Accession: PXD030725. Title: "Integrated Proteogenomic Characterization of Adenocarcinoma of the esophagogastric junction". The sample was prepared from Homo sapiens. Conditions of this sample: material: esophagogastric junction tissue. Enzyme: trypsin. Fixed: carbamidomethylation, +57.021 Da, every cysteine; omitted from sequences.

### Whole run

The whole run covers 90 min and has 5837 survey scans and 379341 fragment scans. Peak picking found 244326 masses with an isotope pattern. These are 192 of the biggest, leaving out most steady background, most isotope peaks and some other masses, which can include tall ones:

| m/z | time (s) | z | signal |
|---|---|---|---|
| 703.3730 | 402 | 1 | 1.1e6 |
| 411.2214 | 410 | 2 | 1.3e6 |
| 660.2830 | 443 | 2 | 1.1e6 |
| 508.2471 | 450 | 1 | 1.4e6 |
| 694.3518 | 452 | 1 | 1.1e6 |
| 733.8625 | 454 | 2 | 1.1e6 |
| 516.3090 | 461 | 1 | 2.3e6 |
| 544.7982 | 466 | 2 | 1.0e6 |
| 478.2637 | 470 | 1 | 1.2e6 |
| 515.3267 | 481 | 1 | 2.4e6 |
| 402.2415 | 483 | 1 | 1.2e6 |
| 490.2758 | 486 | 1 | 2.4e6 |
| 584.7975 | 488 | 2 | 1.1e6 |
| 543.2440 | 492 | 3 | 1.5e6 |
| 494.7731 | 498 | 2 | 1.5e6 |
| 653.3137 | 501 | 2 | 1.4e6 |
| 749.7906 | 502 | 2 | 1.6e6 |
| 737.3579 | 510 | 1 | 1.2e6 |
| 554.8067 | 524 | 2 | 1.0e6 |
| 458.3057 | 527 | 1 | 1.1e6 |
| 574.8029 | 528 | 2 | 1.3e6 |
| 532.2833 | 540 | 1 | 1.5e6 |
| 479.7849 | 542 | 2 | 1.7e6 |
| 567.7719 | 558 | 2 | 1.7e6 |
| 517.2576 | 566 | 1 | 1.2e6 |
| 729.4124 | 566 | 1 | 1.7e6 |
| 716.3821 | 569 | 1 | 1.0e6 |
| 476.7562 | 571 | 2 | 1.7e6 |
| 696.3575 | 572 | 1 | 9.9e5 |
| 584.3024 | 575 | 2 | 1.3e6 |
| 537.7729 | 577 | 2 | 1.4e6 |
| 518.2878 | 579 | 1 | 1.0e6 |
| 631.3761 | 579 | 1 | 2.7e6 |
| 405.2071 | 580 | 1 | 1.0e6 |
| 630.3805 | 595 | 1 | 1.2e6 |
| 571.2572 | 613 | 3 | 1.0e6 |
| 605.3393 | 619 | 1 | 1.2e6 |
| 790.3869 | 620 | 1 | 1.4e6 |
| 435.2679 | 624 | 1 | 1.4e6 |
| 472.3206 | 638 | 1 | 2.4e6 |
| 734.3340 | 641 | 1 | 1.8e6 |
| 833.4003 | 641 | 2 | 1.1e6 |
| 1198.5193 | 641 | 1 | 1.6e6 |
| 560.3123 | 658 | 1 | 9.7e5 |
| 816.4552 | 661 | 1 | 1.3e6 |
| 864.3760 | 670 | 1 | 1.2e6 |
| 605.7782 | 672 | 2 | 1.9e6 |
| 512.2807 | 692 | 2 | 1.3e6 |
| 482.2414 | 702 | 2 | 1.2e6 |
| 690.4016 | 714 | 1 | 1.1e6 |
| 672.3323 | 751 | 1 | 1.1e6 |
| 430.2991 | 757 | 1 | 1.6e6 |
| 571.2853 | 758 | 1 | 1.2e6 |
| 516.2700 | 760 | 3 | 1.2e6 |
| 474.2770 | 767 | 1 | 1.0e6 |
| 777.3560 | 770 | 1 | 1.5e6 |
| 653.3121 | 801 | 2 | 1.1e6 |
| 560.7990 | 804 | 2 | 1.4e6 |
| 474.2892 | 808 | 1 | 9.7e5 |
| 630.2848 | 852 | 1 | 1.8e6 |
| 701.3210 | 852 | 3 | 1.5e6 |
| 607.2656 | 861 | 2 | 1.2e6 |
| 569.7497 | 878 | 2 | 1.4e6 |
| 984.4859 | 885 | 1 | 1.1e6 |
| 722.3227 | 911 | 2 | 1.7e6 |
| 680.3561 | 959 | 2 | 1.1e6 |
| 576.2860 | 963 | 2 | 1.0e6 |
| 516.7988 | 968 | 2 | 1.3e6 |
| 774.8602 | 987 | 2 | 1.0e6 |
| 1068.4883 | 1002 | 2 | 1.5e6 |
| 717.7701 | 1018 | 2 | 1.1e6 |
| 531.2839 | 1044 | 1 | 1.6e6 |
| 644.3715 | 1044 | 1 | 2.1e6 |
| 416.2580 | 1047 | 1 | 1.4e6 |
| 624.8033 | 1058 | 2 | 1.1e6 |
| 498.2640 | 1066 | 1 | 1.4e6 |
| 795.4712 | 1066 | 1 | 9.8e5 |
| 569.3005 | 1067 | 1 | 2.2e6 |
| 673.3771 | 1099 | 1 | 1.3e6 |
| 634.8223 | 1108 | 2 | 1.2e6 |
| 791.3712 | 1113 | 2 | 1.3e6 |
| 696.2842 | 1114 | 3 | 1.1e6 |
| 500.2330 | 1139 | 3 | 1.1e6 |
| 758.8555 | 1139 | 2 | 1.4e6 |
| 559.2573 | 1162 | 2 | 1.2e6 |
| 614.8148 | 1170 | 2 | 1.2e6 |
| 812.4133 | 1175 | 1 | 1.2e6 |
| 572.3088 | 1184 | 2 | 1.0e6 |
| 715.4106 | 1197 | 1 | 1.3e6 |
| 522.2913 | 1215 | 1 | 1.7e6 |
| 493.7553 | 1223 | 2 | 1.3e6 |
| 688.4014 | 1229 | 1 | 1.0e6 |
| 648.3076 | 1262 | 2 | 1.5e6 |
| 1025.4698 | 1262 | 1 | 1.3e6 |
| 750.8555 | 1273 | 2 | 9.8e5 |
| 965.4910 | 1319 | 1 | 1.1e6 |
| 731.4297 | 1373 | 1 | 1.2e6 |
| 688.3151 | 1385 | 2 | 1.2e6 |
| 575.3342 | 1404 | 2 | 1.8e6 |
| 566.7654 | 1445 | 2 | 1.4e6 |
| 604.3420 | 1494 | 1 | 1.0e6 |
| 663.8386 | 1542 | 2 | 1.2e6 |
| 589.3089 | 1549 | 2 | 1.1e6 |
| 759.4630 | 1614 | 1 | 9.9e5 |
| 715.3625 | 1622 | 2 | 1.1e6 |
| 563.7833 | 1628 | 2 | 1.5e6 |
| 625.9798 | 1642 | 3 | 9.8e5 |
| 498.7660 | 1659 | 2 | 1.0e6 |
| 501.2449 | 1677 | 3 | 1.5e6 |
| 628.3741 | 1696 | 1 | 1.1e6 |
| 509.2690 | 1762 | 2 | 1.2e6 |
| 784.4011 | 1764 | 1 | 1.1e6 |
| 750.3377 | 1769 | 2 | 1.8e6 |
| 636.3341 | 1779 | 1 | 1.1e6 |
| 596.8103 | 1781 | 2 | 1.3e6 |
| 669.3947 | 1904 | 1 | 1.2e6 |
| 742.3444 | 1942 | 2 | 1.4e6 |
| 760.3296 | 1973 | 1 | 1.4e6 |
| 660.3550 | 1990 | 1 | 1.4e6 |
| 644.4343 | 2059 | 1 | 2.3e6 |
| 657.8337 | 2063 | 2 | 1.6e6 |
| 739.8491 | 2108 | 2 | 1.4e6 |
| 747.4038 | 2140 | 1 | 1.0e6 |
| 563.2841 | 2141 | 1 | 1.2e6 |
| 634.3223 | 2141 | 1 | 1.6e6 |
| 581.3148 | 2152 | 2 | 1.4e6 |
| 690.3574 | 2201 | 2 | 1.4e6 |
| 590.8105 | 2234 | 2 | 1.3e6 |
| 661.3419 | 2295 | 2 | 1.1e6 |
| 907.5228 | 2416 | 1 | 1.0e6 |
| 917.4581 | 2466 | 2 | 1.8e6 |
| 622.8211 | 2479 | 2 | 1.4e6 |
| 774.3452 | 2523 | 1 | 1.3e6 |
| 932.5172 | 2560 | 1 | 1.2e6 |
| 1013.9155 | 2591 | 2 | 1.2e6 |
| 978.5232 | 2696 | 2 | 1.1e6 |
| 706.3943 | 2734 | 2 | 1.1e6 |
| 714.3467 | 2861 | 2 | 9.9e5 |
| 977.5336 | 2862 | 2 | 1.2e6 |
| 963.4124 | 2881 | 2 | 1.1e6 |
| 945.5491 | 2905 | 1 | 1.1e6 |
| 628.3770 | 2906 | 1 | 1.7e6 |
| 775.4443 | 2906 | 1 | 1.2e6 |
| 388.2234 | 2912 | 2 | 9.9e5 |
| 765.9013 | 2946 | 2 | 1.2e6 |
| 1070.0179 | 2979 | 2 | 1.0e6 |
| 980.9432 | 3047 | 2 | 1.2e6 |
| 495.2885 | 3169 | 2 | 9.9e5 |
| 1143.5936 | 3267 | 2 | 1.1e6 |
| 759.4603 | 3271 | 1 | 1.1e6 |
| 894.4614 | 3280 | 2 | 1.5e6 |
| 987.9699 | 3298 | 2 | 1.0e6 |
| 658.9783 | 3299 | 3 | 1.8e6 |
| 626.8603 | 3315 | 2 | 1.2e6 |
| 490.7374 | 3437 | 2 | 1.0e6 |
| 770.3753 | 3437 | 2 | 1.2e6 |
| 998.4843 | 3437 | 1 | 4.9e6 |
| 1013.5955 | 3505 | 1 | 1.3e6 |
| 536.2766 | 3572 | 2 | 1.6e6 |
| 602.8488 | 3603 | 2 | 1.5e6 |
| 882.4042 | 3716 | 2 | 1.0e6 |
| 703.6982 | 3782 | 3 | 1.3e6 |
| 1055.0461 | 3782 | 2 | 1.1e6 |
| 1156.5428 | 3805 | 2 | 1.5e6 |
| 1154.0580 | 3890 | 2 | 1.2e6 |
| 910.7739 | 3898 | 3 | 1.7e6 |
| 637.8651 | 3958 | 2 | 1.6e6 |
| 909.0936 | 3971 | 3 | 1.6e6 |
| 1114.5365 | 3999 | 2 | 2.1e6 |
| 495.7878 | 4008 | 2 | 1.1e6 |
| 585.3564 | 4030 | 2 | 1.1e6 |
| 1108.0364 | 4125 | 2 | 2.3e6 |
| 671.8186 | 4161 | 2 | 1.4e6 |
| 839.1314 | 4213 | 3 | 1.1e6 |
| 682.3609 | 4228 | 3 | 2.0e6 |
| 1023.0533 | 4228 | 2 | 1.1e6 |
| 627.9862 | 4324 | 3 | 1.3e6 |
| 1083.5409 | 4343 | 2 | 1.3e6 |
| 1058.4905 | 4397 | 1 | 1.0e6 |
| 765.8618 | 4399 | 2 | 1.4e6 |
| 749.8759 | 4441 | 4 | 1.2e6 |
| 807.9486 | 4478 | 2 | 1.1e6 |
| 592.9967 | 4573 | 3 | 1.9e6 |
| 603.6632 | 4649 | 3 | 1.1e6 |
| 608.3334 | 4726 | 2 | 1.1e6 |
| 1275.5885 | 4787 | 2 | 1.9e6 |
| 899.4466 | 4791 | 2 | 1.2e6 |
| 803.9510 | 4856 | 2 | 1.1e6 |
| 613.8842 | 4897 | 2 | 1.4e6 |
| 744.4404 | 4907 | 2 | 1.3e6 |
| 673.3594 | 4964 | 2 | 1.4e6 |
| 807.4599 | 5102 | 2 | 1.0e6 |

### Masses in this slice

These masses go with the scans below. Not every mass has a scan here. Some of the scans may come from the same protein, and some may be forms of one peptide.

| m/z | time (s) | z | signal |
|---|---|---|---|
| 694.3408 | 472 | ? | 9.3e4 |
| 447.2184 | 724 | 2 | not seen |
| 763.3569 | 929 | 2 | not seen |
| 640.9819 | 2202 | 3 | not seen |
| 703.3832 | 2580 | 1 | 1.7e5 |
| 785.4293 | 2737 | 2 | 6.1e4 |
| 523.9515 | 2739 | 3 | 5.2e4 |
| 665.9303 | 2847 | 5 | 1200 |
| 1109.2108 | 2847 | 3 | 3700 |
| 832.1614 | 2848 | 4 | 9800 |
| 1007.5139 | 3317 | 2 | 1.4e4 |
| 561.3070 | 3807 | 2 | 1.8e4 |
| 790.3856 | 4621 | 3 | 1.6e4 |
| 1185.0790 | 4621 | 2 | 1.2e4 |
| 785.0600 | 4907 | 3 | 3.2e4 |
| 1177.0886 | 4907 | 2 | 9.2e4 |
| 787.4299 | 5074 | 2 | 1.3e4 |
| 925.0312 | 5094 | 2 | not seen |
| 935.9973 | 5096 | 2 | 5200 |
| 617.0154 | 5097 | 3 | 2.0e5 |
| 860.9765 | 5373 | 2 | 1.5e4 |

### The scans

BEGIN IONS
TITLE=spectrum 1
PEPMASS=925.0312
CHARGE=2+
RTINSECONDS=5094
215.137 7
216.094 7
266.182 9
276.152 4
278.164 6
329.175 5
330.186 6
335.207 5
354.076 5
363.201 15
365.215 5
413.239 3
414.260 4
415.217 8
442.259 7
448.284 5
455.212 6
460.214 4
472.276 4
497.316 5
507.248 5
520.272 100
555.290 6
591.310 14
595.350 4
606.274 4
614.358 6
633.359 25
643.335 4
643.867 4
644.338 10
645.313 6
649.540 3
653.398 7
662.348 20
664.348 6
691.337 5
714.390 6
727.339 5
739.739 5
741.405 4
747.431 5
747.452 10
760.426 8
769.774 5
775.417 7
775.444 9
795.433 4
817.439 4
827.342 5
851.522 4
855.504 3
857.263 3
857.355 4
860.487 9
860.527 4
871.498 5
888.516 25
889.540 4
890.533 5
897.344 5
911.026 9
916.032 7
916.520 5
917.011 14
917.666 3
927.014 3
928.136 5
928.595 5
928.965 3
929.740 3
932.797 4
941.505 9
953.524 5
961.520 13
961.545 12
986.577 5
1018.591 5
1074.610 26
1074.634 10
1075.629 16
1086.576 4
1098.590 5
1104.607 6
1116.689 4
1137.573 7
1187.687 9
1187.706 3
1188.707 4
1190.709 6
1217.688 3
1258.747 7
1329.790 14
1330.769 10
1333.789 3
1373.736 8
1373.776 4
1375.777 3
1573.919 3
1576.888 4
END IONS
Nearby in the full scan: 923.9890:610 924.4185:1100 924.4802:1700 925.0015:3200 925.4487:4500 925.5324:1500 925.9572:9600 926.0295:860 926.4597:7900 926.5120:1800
Peptide matches:
1. KFSLDALITNILPFEK (prob. 99%)
Source protein: Alcohol dehydrogenase 1C (ADH1C, P00326)
Labelled peaks:
520.272,y4
1074.610,y9
888.516,b8
633.359,y5
662.348,b6
363.201,b3
1329.790,b12
591.310,b5
961.545,y8
644.338,b6-18
860.487,y7
775.444,b7
215.137,int IT
916.032,prec-18^2+
1258.747,y11
645.313,b6-17
916.520,prec-17^2+
335.207,a3
871.498,b8-17
276.152,y2
1188.707,y10 13C
1086.576,b10-17
860.527,a8
1373.776,y12
1187.706,y10
413.239,int LDAL
1573.919,b14

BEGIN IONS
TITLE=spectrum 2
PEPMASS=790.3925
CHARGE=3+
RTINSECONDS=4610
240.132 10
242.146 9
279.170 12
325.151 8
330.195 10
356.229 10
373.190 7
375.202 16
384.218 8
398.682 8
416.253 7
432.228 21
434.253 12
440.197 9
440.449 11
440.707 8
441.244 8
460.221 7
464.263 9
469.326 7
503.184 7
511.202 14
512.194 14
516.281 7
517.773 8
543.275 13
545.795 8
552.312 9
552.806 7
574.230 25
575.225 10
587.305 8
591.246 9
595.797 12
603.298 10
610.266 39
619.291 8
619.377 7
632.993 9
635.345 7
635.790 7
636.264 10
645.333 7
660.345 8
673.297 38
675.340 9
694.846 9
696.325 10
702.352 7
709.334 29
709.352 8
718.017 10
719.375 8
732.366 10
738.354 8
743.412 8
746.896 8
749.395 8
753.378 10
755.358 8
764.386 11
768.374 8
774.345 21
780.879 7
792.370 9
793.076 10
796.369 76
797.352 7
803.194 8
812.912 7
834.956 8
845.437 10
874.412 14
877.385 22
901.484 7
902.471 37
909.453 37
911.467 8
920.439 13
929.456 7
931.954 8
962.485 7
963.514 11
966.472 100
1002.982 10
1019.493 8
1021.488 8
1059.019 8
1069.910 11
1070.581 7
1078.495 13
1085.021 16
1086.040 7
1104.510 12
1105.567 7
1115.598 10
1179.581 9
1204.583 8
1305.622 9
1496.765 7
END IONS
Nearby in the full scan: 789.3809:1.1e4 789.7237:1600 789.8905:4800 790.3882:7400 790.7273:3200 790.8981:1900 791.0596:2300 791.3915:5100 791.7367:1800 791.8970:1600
Peptide matches:
1. VTPGSTCAVFGLGGVGLSVVM[Oxidation]GCK (prob. 99%)
Source protein: Alcohol dehydrogenase 1C (ADH1C, P00326) (or a close relative)
Labelled peaks:
966.472,y9
796.369,y7
610.266,y5
902.471,y9-64
909.453,y8
709.334,y6
574.230,int PGSTCA
774.345,b8
375.202,int AVFG
1085.021,y22^2+
511.202,y4
543.275,b6
732.366,y7-64
1179.581,y12
675.340,y14^2+
398.682,y7^2+
645.333,y6-64
1496.765,y15

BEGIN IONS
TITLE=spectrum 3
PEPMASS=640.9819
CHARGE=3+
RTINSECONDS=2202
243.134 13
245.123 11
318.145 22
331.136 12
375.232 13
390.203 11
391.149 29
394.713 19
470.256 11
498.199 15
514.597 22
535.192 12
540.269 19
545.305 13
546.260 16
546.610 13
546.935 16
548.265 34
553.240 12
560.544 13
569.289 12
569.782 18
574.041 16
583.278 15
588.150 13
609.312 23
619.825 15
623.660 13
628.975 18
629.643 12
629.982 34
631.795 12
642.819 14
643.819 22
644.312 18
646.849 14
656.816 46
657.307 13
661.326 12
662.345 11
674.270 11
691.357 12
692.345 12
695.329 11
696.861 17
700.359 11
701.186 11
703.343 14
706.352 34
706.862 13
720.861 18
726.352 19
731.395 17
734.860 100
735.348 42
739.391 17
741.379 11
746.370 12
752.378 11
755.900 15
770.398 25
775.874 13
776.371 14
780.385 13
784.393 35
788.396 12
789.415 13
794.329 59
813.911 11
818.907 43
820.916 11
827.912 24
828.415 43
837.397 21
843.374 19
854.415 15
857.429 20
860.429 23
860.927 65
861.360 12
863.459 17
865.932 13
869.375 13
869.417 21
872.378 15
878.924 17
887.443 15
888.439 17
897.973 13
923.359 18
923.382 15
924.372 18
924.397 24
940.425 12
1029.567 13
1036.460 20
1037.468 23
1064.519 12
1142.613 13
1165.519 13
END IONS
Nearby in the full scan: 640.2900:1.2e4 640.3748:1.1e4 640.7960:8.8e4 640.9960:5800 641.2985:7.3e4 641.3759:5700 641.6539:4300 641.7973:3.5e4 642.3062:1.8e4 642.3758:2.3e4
Peptide matches:
1. FTCSGKPIHHFVGVSTF (prob. 75%)
Source protein: Alcohol dehydrogenase 1C (ADH1C, P00326), if the peptide is right
Labelled peaks:
734.860,b13^2+
656.816,b11^2+
828.415,y15-17^2+
818.907,b15-18^2+
784.393,b14^2+
706.352,b12^2+
391.149,b3-18
827.912,b15^2+
609.312,y6
869.417,b16-18^2+
726.352,b13-17^2+
731.395,int PIHHFV
878.924,y16-17^2+
583.278,b10^2+
887.443,y16^2+
776.371,b14-17^2+ 13C
775.874,b14-17^2+
535.192,b5-18

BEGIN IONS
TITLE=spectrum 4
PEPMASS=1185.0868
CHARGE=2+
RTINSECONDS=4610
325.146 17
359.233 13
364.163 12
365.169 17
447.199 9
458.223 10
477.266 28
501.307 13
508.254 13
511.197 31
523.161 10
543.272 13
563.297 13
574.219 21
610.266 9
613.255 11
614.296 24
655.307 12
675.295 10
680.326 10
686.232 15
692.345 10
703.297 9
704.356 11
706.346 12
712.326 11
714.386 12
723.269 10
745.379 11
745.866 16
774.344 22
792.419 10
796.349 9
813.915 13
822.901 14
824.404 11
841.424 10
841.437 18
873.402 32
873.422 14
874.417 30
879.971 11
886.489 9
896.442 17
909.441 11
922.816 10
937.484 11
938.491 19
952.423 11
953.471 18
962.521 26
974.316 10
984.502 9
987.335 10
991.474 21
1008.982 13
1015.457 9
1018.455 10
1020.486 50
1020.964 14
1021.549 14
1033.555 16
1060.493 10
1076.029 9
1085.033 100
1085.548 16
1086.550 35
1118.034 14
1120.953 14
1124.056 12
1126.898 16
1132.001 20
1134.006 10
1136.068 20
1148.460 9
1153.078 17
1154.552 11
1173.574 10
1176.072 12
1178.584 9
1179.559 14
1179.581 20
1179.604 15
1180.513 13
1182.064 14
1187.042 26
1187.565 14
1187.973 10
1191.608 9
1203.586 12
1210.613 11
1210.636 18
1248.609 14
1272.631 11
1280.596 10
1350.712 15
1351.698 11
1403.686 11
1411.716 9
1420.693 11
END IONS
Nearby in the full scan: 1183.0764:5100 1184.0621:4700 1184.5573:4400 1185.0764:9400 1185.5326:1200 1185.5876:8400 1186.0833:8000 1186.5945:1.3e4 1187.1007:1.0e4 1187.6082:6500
The same neutral mass as scan 2, at another charge and at about the same time. Recurring here: scan 2's b6, b8, y4, y5, y8, y12 and y22^2+.
Peptide matches:
1. VTPGSTCAVFGLGGVGLSVVM[Oxidation]GCK (prob. 99%)
Source protein: Alcohol dehydrogenase 1C (ADH1C, P00326) (or a close relative)
Labelled peaks:
1085.033,y22^2+
1020.486,b10
511.197,y4
774.344,b8
1179.581,y12
1153.078,prec-64^2+
873.422,b9
543.272,b6
1176.072,prec-18^2+
364.163,y3
1403.686,b15
909.441,y8
447.199,y4-64
703.297,b7
1076.029,y22-18^2+
610.266,y5

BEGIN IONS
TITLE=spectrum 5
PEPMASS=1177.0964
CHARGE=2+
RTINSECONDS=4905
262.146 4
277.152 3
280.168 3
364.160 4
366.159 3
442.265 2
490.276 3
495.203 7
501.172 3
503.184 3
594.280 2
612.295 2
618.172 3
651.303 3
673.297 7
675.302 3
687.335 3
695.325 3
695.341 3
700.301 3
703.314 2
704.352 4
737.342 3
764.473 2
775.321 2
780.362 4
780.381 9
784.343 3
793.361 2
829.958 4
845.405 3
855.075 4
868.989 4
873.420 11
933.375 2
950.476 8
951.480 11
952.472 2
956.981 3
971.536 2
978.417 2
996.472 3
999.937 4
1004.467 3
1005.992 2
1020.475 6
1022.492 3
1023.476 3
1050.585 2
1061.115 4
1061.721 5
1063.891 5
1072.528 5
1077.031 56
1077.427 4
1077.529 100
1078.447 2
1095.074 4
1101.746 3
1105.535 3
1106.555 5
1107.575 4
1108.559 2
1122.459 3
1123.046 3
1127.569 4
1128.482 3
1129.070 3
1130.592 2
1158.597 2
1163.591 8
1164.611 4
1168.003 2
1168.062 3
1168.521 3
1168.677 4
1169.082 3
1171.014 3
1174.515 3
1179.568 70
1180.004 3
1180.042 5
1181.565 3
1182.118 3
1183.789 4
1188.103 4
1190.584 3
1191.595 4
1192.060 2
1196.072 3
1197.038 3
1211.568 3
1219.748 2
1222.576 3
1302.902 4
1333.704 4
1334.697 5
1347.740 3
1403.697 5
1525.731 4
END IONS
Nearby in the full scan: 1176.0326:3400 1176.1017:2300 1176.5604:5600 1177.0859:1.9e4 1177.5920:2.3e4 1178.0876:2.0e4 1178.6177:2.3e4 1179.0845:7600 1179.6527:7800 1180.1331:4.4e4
Compared with scan 2, this peptide measures about 15.98 Da lighter. Moved by the same mass, divided by the ion's charge: that scan's y5 to 594.280, y7 to 780.381, y9 to 950.476, y12 to 1163.591, y22^2+ to 1077.031.
Peptide matches:
1. VTPGSTCAVFGLGGVGLSVVMGCK (prob. 99%)
Source protein: Alcohol dehydrogenase 1C (ADH1C, P00326) (or a close relative)
Labelled peaks:
1077.529,y22^2+ 13C
1077.031,y22^2+
873.420,b9
780.381,y7
950.476,y9
1163.591,y12
495.203,y4
1020.475,b10
1106.555,y11
1334.697,y14 13C
1403.697,b15
1191.595,b12 13C
364.160,y3
1333.704,y14
1127.569,y23^2+
1190.584,b12
1168.062,prec-18^2+
280.168,b3-18
594.280,y5
703.314,b7

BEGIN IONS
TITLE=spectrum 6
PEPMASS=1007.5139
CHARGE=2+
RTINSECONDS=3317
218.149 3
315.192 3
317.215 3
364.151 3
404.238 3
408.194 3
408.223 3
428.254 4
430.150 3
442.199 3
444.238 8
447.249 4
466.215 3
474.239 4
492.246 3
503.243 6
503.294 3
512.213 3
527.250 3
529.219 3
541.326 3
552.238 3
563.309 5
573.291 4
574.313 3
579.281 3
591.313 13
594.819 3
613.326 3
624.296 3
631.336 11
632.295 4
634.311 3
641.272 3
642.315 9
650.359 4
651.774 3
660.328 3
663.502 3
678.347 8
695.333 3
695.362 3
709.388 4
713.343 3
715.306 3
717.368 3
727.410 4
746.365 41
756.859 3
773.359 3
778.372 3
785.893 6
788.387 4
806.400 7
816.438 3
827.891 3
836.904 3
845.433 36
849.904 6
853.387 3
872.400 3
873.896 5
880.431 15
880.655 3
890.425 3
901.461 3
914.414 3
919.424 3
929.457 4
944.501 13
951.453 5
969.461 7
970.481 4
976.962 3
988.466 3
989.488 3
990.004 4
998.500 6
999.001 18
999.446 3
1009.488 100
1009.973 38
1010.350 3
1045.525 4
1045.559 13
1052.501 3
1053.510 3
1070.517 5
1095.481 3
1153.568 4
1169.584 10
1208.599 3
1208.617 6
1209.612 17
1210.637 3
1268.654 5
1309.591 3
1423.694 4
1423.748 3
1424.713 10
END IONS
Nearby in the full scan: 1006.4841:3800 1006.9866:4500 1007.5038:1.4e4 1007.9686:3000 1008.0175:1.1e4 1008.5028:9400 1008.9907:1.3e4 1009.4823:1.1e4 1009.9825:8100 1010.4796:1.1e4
Peptide matches:
1. VGVSTFSQYTVVDENAVAK (prob. 99%)
Source protein: Alcohol dehydrogenase 1C (ADH1C, P00326)
Labelled peaks:
746.365,y7
845.433,y8
999.001,prec-17^2+
1045.559,y10
944.501,y9
591.313,b6
631.336,y6
1169.584,b11
444.238,b5
678.347,b7
969.461,b9
806.400,b8
1208.617,y11
785.893,y14^2+
998.500,prec-18^2+
1268.654,b12
951.453,b9-18
1070.517,b10
1423.694,y13
929.457,y17^2+
788.387,b8-18
660.328,b7-18
492.246,int QYTV
317.215,y3
827.891,y15-17^2+
1053.510,b10-18 13C
1052.501,b10-18
218.149,y2
613.326,y6-18

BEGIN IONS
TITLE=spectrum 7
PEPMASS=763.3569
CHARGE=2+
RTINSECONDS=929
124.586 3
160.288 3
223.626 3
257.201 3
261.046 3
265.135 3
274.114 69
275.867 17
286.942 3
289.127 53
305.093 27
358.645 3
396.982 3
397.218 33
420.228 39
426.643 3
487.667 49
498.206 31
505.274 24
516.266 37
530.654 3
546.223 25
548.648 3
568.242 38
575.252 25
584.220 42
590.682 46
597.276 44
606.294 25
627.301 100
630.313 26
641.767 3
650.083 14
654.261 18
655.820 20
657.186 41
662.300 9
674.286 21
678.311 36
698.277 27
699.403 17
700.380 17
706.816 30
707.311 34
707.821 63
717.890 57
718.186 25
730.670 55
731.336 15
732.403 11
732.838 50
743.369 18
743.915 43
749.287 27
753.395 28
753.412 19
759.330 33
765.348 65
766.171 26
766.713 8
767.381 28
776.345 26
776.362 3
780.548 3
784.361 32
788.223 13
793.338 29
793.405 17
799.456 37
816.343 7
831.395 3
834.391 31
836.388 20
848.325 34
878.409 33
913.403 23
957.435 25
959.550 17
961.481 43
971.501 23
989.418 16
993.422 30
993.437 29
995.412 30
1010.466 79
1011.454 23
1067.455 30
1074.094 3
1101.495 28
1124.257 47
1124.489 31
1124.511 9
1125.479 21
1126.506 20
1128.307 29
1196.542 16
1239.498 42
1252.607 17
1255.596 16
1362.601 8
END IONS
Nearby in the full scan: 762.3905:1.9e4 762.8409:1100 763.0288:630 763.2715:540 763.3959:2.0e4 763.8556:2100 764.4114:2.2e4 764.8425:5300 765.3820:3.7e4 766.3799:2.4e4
Peptide matches:
1. ICKNPESNYCLK (prob. 90%)
Source protein: Alcohol dehydrogenase 1C (ADH1C, P00326) (or a close relative)
Labelled peaks:
1010.466,y8
420.228,y3
516.266,b4
707.311,y11^2+ 13C
784.361,y6
706.816,y11^2+
993.437,y8-17
913.403,y7
1252.607,y10
1124.511,y9
1362.601,b11-17

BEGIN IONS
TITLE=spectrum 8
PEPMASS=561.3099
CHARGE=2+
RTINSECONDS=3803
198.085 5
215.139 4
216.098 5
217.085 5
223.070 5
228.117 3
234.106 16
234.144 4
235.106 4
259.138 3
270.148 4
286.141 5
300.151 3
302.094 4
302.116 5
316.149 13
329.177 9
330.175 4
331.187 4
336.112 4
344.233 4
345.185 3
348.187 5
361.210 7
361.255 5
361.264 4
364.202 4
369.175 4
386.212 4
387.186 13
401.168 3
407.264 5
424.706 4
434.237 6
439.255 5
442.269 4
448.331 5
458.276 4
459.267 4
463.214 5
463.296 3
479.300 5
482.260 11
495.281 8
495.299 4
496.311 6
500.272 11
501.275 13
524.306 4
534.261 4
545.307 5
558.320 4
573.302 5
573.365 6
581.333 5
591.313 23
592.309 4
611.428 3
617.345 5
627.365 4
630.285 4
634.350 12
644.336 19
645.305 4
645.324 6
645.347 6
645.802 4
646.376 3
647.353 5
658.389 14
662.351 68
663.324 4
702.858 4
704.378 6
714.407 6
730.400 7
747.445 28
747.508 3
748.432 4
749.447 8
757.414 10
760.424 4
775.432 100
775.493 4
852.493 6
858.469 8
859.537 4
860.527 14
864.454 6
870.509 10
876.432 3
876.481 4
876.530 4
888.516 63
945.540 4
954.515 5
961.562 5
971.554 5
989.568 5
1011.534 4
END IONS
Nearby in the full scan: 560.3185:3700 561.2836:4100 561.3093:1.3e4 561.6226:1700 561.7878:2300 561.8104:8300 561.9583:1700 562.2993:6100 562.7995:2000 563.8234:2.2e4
Relative to scan 1, this peptide measures about 727.44 Da lighter. The peaks in common include scan 1's b5, b6, b7 and b8. Shifted by that mass: scan 1's y8 to 234.106 (y2 here).
Peptide matches:
1. KFSLDALITN (prob. 98%)
Source protein: Alcohol dehydrogenase 1C (ADH1C, P00326)
Labelled peaks:
775.432,b7
662.351,b6
888.516,b8
591.313,b5
644.336,b6-18
234.106,y2
860.527,a8
316.149,int SLD
387.186,int SLDA
634.350,a6
870.509,b8-18
757.414,b7-18
329.177,y3-18
495.281,b9^2+
645.324,b6-17
971.554,b9-18
217.085,y2-17
573.302,b5-18
463.214,int FSLD
989.568,b9
216.098,y2-18
459.267,b4-17
458.276,b4-18
215.139,int IT
442.269,y4-18
235.106,int FS

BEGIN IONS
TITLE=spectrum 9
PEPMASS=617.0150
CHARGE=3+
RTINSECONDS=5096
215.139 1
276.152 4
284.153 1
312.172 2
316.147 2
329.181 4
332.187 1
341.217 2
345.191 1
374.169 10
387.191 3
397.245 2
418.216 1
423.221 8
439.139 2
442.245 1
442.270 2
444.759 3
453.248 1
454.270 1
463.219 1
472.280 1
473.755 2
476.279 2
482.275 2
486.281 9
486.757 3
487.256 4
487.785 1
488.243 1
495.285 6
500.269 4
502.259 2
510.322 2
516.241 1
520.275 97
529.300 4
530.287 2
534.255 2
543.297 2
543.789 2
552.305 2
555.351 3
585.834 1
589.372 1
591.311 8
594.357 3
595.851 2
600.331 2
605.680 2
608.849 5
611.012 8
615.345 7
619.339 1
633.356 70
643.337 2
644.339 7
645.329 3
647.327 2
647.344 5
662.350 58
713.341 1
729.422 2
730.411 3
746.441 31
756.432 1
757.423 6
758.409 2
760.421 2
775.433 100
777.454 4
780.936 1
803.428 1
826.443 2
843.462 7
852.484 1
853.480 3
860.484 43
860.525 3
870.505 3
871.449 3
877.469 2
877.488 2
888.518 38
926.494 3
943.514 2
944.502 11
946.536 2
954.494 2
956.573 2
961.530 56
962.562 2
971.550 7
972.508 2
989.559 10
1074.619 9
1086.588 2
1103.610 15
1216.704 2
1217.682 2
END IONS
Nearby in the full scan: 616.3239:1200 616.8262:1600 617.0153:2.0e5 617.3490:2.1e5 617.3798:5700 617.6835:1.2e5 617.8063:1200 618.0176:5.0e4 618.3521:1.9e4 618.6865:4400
The same neutral mass as scan 1, in a different charge state and at about the same time. Recurring here: that scan's b7, b8, y2, y4, y5, y7, y8 and y9.
Peptide matches:
1. KFSLDALITNILPFEK (prob. 99%)
Source protein: Alcohol dehydrogenase 1C (ADH1C, P00326)
Labelled peaks:
775.433,b7
520.275,y4
633.356,y5
662.350,b6
961.530,y8
860.484,y7
888.518,b8
746.441,y6
1103.610,b10
944.502,y8-17
374.169,int PFE
989.559,b9
1074.619,y9
486.281,b9-18^2+
423.221,y3
591.311,b5
611.012,prec-18^3+
615.345,y5-18
971.550,b9-18
644.339,b6-18
843.462,y7-17
757.423,b7-18
495.285,b9^2+
608.849,b11^2+
487.256,int LPFE
529.300,y9-17^2+
329.181,int ITN
276.152,y2
645.329,b6-17
870.505,b8-18
594.357,y10^2+
860.525,a8
444.759,b8^2+
729.422,y6-17
502.259,y4-18
543.297,b10-18^2+
316.147,int SLD
476.279,b4
1216.704,b11
600.331,b11-17^2+
543.789,b10-17^2+
341.217,int NIL
943.514,y8-18
758.409,b7-17
1086.588,b10-17
552.305,b10^2+
585.834,y10-17^2+
345.191,b3-18
463.219,int FSLD
215.139,int IT

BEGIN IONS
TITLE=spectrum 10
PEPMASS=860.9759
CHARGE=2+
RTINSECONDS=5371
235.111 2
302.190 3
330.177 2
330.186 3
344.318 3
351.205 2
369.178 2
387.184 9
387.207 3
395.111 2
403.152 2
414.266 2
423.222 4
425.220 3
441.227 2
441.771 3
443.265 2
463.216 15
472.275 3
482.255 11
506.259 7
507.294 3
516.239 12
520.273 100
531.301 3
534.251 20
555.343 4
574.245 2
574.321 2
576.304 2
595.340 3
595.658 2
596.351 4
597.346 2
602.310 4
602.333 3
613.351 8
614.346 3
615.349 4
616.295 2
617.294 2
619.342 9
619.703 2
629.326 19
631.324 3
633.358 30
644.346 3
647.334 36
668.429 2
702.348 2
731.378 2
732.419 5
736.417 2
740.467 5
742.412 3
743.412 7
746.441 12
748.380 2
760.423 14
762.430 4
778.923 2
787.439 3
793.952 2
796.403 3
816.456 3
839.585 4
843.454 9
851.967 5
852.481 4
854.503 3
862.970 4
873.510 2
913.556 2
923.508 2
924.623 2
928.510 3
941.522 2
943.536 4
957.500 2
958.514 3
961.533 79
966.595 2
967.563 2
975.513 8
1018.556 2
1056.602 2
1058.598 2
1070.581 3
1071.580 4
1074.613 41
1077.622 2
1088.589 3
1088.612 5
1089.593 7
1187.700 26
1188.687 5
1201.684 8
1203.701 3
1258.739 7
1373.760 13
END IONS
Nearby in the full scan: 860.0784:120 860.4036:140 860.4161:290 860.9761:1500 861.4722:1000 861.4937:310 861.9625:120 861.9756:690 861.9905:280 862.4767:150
Relative to scan 9, the neutral mass is about 128.09 Da lighter. The peaks in common include scan 9's y3, y4, y5, y6, y8 and y9. Moved by the same mass: that scan's b5 to 463.216 (b4 here), b6 to 534.251 (b5 here), b7 to 647.334 (b6 here), b8 to 760.423 (b7 here), b10 to 975.513 (b9 here).
Peptide matches:
1. FSLDALITNILPFEK (prob. 99%)
Source protein: Alcohol dehydrogenase 1C (ADH1C, P00326)
Labelled peaks:
520.273,y4
961.533,y8
1074.613,y9
647.334,b6
633.358,y5
1187.700,y10
534.251,b5
629.326,b6-18
463.216,b4
760.423,b7
1373.760,y12
746.441,y6
516.239,b5-18
843.454,b8-18
387.184,int SLDA
619.342,a6
1201.684,b11
975.513,b9
1258.739,y11
506.259,a5
851.967,prec-18^2+
943.536,y8-18
423.222,y3
1071.580,b10-17
615.349,y5-18
1070.581,b10-18
742.412,b7-18
1088.589,b10
787.439,y14^2+
235.111,b2
330.177,b3-18
957.500,b9-18
1056.602,y9-18
778.923,y14-17^2+

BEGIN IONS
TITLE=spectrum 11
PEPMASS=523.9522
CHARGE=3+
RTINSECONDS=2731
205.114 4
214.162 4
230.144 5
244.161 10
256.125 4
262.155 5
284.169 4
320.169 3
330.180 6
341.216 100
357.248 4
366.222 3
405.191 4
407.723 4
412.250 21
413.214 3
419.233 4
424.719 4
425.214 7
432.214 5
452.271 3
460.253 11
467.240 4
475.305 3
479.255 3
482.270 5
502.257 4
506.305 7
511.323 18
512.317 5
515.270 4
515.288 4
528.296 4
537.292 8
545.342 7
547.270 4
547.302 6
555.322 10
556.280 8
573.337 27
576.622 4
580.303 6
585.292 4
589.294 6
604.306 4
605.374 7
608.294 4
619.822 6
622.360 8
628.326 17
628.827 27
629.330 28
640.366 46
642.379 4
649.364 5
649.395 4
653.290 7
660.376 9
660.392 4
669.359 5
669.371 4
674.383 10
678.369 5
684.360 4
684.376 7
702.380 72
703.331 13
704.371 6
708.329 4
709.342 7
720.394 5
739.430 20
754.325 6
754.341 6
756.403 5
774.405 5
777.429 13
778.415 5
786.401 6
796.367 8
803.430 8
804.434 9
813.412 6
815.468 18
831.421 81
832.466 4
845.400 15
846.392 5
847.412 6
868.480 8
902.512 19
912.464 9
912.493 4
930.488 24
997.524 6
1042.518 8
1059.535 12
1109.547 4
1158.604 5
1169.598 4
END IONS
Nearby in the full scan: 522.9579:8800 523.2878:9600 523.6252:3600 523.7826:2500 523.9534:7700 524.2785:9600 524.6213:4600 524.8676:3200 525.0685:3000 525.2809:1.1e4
Peptide matches:
1. KPFSIEEVEVAPPK (prob. 99%)
Source protein: Alcohol dehydrogenase 1C (ADH1C, P00326) (or a close relative)
Labelled peaks:
341.216,y3
831.421,b7
702.380,b6
640.366,y6
573.337,b5
930.488,b8
412.250,y4
739.430,y7
511.323,y5
703.331,int PFSIEE
1059.535,b9
460.253,b4
674.383,a6
555.322,b5-18
244.161,y2
622.360,y6-18
1042.518,b9-17
868.480,y8
803.430,a7
684.376,b6-18
545.342,a5
813.412,b7-18
997.524,y9
1158.604,b10
912.493,b8-18

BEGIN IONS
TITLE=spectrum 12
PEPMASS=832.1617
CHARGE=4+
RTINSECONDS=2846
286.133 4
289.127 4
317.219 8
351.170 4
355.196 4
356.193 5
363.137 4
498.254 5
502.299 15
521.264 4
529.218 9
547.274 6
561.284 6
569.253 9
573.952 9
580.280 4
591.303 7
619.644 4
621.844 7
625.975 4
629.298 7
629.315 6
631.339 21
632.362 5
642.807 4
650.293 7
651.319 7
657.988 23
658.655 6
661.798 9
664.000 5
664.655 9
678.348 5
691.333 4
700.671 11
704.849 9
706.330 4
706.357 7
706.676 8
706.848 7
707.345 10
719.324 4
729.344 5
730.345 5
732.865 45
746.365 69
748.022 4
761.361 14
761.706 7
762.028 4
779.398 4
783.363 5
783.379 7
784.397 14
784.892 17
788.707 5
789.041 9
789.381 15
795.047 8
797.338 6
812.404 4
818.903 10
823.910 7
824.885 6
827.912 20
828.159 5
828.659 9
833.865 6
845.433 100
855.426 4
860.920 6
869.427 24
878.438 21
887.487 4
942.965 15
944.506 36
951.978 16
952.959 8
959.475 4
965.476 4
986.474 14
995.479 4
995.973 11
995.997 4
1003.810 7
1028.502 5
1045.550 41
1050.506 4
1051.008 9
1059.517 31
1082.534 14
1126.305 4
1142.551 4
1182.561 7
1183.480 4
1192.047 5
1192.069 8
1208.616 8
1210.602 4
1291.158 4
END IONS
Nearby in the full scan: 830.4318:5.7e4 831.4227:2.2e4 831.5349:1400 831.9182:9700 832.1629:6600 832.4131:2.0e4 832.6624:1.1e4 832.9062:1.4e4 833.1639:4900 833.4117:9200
Against scan 6, this peptide measures about 1311.60 Da heavier. The peaks in common include scan 6's y3, y6, y7, y8, y9, y10 and y11.
Peptide matches:
1. FTCSGKPIHHFVGVSTFSQYTVVDENAVAK (prob. 99%)
Source protein: Alcohol dehydrogenase 1C (ADH1C, P00326)
Labelled peaks:
845.433,y8
746.365,y7
1045.550,y10
944.506,y9
1059.517,b19^2+
869.427,b16-18^2+
631.339,y6
878.438,b16^2+
827.912,b15^2+
784.892,b14^2+ 13C
951.978,b17^2+
942.965,b17-18^2+
502.299,y5
784.397,b14^2+
986.474,b18-18^2+
818.903,b15-18^2+
1051.008,b19-17^2+
706.676,b19^3+
1208.616,y11
317.219,y3
1003.810,b27^3+
1182.561,b21-18^2+
706.357,b12^2+
664.000,b18^3+
356.193,int NAVA
1028.502,b9
729.344,y7-17
521.264,int HHFV
995.479,b18^2+
812.404,y22^3+
1050.506,b19-18^2+

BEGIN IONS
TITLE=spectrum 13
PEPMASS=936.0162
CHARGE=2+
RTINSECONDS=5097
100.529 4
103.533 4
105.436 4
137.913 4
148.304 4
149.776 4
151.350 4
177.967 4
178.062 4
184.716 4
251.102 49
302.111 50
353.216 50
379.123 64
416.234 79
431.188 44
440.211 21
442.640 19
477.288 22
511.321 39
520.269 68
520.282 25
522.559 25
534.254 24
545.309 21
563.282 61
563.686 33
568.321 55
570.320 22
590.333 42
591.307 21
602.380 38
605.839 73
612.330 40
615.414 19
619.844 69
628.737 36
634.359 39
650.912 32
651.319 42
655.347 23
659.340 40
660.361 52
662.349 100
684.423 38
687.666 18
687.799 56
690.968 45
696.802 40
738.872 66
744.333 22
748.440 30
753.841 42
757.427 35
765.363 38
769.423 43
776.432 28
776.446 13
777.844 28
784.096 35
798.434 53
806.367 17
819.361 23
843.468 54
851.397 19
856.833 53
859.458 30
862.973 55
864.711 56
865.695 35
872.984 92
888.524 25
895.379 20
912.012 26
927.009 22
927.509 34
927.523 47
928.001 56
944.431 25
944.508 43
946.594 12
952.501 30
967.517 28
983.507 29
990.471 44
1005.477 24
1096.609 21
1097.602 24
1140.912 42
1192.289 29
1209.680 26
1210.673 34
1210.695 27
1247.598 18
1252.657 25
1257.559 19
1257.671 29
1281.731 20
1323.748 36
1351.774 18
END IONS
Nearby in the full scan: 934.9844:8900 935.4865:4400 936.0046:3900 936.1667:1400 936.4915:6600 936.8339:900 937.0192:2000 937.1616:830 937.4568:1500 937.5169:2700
Peptide matches: unidentified

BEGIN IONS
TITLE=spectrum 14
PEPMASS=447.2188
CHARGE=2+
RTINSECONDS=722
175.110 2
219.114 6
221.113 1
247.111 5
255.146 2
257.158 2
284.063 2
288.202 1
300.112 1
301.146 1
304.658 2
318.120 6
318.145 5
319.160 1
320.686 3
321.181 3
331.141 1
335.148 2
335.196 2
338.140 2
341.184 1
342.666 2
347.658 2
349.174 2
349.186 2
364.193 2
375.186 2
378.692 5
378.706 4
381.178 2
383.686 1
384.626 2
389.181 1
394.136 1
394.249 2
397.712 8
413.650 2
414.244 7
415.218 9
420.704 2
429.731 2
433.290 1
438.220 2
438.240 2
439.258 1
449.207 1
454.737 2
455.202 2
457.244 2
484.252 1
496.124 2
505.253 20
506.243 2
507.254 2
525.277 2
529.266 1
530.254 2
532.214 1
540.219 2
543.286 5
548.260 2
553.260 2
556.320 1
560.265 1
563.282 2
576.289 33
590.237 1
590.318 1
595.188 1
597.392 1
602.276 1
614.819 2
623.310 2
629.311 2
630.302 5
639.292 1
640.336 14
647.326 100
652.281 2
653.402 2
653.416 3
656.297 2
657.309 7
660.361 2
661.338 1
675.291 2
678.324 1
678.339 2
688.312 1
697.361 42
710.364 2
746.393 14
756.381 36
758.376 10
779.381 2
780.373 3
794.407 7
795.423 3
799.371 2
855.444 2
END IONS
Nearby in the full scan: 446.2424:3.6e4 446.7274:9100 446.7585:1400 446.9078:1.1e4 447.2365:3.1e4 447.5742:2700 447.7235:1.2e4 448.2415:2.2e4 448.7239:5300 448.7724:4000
Peptide matches:
1. M[Oxidation]VAAGICR (prob. 99%)
Source protein: Alcohol dehydrogenase 1C (ADH1C, P00326)
Labelled peaks:
647.326,y6
576.289,y5
505.253,y4
746.393,y7
415.218,prec-64^2+
318.120,y2-17
219.114,a2
630.302,y6-17
318.145,b3
247.111,b2
335.148,y2
331.141,int GIC
389.181,b4
Likely also present: VPGPEAAPR (2+), giving y4 414.244, y5 543.286, y6 640.336, y7 697.361, y8 794.407

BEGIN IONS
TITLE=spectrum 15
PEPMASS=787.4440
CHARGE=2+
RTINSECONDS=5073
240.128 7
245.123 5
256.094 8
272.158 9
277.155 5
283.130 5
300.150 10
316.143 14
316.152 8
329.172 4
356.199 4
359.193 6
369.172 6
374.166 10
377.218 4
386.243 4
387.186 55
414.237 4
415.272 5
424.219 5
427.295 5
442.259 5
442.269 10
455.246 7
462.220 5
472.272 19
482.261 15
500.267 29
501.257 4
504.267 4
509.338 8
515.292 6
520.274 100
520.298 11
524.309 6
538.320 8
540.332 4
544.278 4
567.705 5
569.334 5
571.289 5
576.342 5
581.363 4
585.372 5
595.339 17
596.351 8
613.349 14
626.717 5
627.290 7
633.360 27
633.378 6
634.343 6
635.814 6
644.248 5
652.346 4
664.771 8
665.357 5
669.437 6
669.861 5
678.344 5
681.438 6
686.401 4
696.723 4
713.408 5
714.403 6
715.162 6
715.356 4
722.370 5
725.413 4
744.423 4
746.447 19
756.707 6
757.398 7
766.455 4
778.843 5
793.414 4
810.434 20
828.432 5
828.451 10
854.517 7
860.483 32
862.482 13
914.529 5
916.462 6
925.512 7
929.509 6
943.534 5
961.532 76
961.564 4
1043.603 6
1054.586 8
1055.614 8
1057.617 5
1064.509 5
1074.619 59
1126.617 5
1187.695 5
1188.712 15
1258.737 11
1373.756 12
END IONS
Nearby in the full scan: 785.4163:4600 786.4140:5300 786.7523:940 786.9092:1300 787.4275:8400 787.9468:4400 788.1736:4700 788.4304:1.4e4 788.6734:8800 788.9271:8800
Compared with scan 10, the neutral mass is about 147.06 Da lighter. The peaks in common include that scan's y4, y5, y6, y8, y9, y10, y11 and y12. Moved by the same mass: scan 10's b4 to 316.152 (b3 here), b5 to 387.186 (b4 here), b6 to 500.267 (b5 here), b7 to 613.349 (b6 here), b9 to 828.451 (b8 here).
Peptide matches:
1. SLDALITNILPFEK (prob. 99%)
Source protein: Alcohol dehydrogenase 1C (ADH1C, P00326)
Labelled peaks:
520.274,y4
961.532,y8
1074.619,y9
387.186,b4
860.483,y7
500.267,b5
633.360,y5
810.434,b8-18
746.447,y6
472.272,y8-18^2+
595.339,b6-18
482.261,b5-18
613.349,b6
1373.756,y12
1258.737,y11
828.451,b8
316.152,b3
714.403,b7
359.193,a4
369.172,b4-18
1187.695,y10
943.534,y8-18

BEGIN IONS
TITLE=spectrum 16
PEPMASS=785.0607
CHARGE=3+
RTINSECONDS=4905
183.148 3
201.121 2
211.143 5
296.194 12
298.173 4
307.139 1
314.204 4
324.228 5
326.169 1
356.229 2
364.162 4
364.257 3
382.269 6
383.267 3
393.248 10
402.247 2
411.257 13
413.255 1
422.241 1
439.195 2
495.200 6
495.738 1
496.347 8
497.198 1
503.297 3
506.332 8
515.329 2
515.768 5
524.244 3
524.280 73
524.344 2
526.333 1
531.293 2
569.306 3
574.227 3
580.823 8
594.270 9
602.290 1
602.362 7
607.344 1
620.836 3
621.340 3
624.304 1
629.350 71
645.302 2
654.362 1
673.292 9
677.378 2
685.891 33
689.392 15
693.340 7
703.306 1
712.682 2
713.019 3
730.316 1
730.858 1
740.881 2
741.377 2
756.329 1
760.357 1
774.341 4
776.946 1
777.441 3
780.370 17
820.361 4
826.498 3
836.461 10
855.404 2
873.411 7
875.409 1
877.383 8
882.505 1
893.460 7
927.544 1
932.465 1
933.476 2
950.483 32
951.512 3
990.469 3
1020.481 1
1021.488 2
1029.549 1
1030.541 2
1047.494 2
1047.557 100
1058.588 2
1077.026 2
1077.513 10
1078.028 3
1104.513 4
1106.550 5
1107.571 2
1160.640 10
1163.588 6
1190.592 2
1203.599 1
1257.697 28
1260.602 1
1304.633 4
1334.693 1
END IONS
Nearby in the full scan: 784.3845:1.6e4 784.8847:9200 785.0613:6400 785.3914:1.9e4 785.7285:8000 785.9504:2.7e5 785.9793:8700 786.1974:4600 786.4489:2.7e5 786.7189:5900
Same neutral mass as scan 5, at another charge and at about the same time. Shared peaks include that scan's y3, y4, y5, y7, y9, y11, y12 and y22^2+.
Peptide matches:
1. VTPGSTCAVFGLGGVGLSVVMGCK (prob. 99%)
Source protein: Alcohol dehydrogenase 1C (ADH1C, P00326) (or a close relative)
Labelled peaks:
950.483,y9
780.370,y7
1077.513,b11
594.270,y5
893.460,y8
873.411,b9
693.340,y6
495.200,y4
1163.588,y12
1106.550,y11
774.341,b8
1304.633,b14
298.173,b3
364.162,y3
574.227,int PGSTCA
201.121,b2
741.377,y15^2+ 13C
740.881,y15^2+
1077.026,y22^2+
855.404,b9-18
1190.592,b12
1021.488,b10 13C
1020.481,b10
703.306,b7
756.329,b8-18
932.465,y9-18
307.139,y2
Likely also present: ISLPLPNFSSLNLR (2+), giving b3 314.204, y3 402.247, b4 411.257, y4 515.329, b5 524.344, y5 602.362, y6 689.392, y7 836.461, b8 882.505, y9 1047.557, y10 1160.640, y11 1257.697

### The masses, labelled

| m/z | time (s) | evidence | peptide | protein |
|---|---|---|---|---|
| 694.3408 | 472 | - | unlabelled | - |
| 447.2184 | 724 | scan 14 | M[Oxidation]VAAGICR | ADH1C |
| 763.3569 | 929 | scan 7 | ICKNPESNYCLK | ADH1C (or a close relative) |
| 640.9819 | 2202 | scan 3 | FTCSGKPIHHFVGVSTF (uncertain) | ADH1C, if the peptide is right |
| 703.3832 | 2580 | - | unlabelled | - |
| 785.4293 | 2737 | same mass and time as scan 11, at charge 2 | KPFSIEEVEVAPPK | ADH1C (or a close relative) |
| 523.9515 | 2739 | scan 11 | KPFSIEEVEVAPPK | ADH1C (or a close relative) |
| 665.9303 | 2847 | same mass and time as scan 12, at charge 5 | FTCSGKPIHHFVGVSTFSQYTVVDENAVAK | ADH1C |
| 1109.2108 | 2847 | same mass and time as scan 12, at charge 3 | FTCSGKPIHHFVGVSTFSQYTVVDENAVAK | ADH1C |
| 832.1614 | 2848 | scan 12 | FTCSGKPIHHFVGVSTFSQYTVVDENAVAK | ADH1C |
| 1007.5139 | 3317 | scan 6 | VGVSTFSQYTVVDENAVAK | ADH1C |
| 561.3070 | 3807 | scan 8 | KFSLDALITN | ADH1C |
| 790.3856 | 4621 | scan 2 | VTPGSTCAVFGLGGVGLSVVM[Oxidation]GCK | ADH1C (or a close relative) |
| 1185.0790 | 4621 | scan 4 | VTPGSTCAVFGLGGVGLSVVM[Oxidation]GCK | ADH1C (or a close relative) |
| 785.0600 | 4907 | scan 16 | VTPGSTCAVFGLGGVGLSVVMGCK | ADH1C (or a close relative) |
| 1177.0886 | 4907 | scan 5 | VTPGSTCAVFGLGGVGLSVVMGCK | ADH1C (or a close relative) |
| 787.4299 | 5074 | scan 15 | SLDALITNILPFEK | ADH1C |
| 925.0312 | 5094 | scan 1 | KFSLDALITNILPFEK | ADH1C |
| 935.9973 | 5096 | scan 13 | unlabelled | - |
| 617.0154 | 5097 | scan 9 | KFSLDALITNILPFEK | ADH1C |
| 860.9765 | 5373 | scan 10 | FSLDALITNILPFEK | ADH1C |

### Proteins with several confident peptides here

- Scans 1, 2, 4, 5, 6, 7, 8, 9, 10, 11, 12, 14, 15 and 16: 10 peptides of Alcohol dehydrogenase 1C (ADH1C, P00326). These scans cover residues 20-33, 41-48, 103-114, 131-160, 190-213 and 340-355 of its 375 residues. 3 of the peptides could also come from a close relative. Scan 3 may belong here too.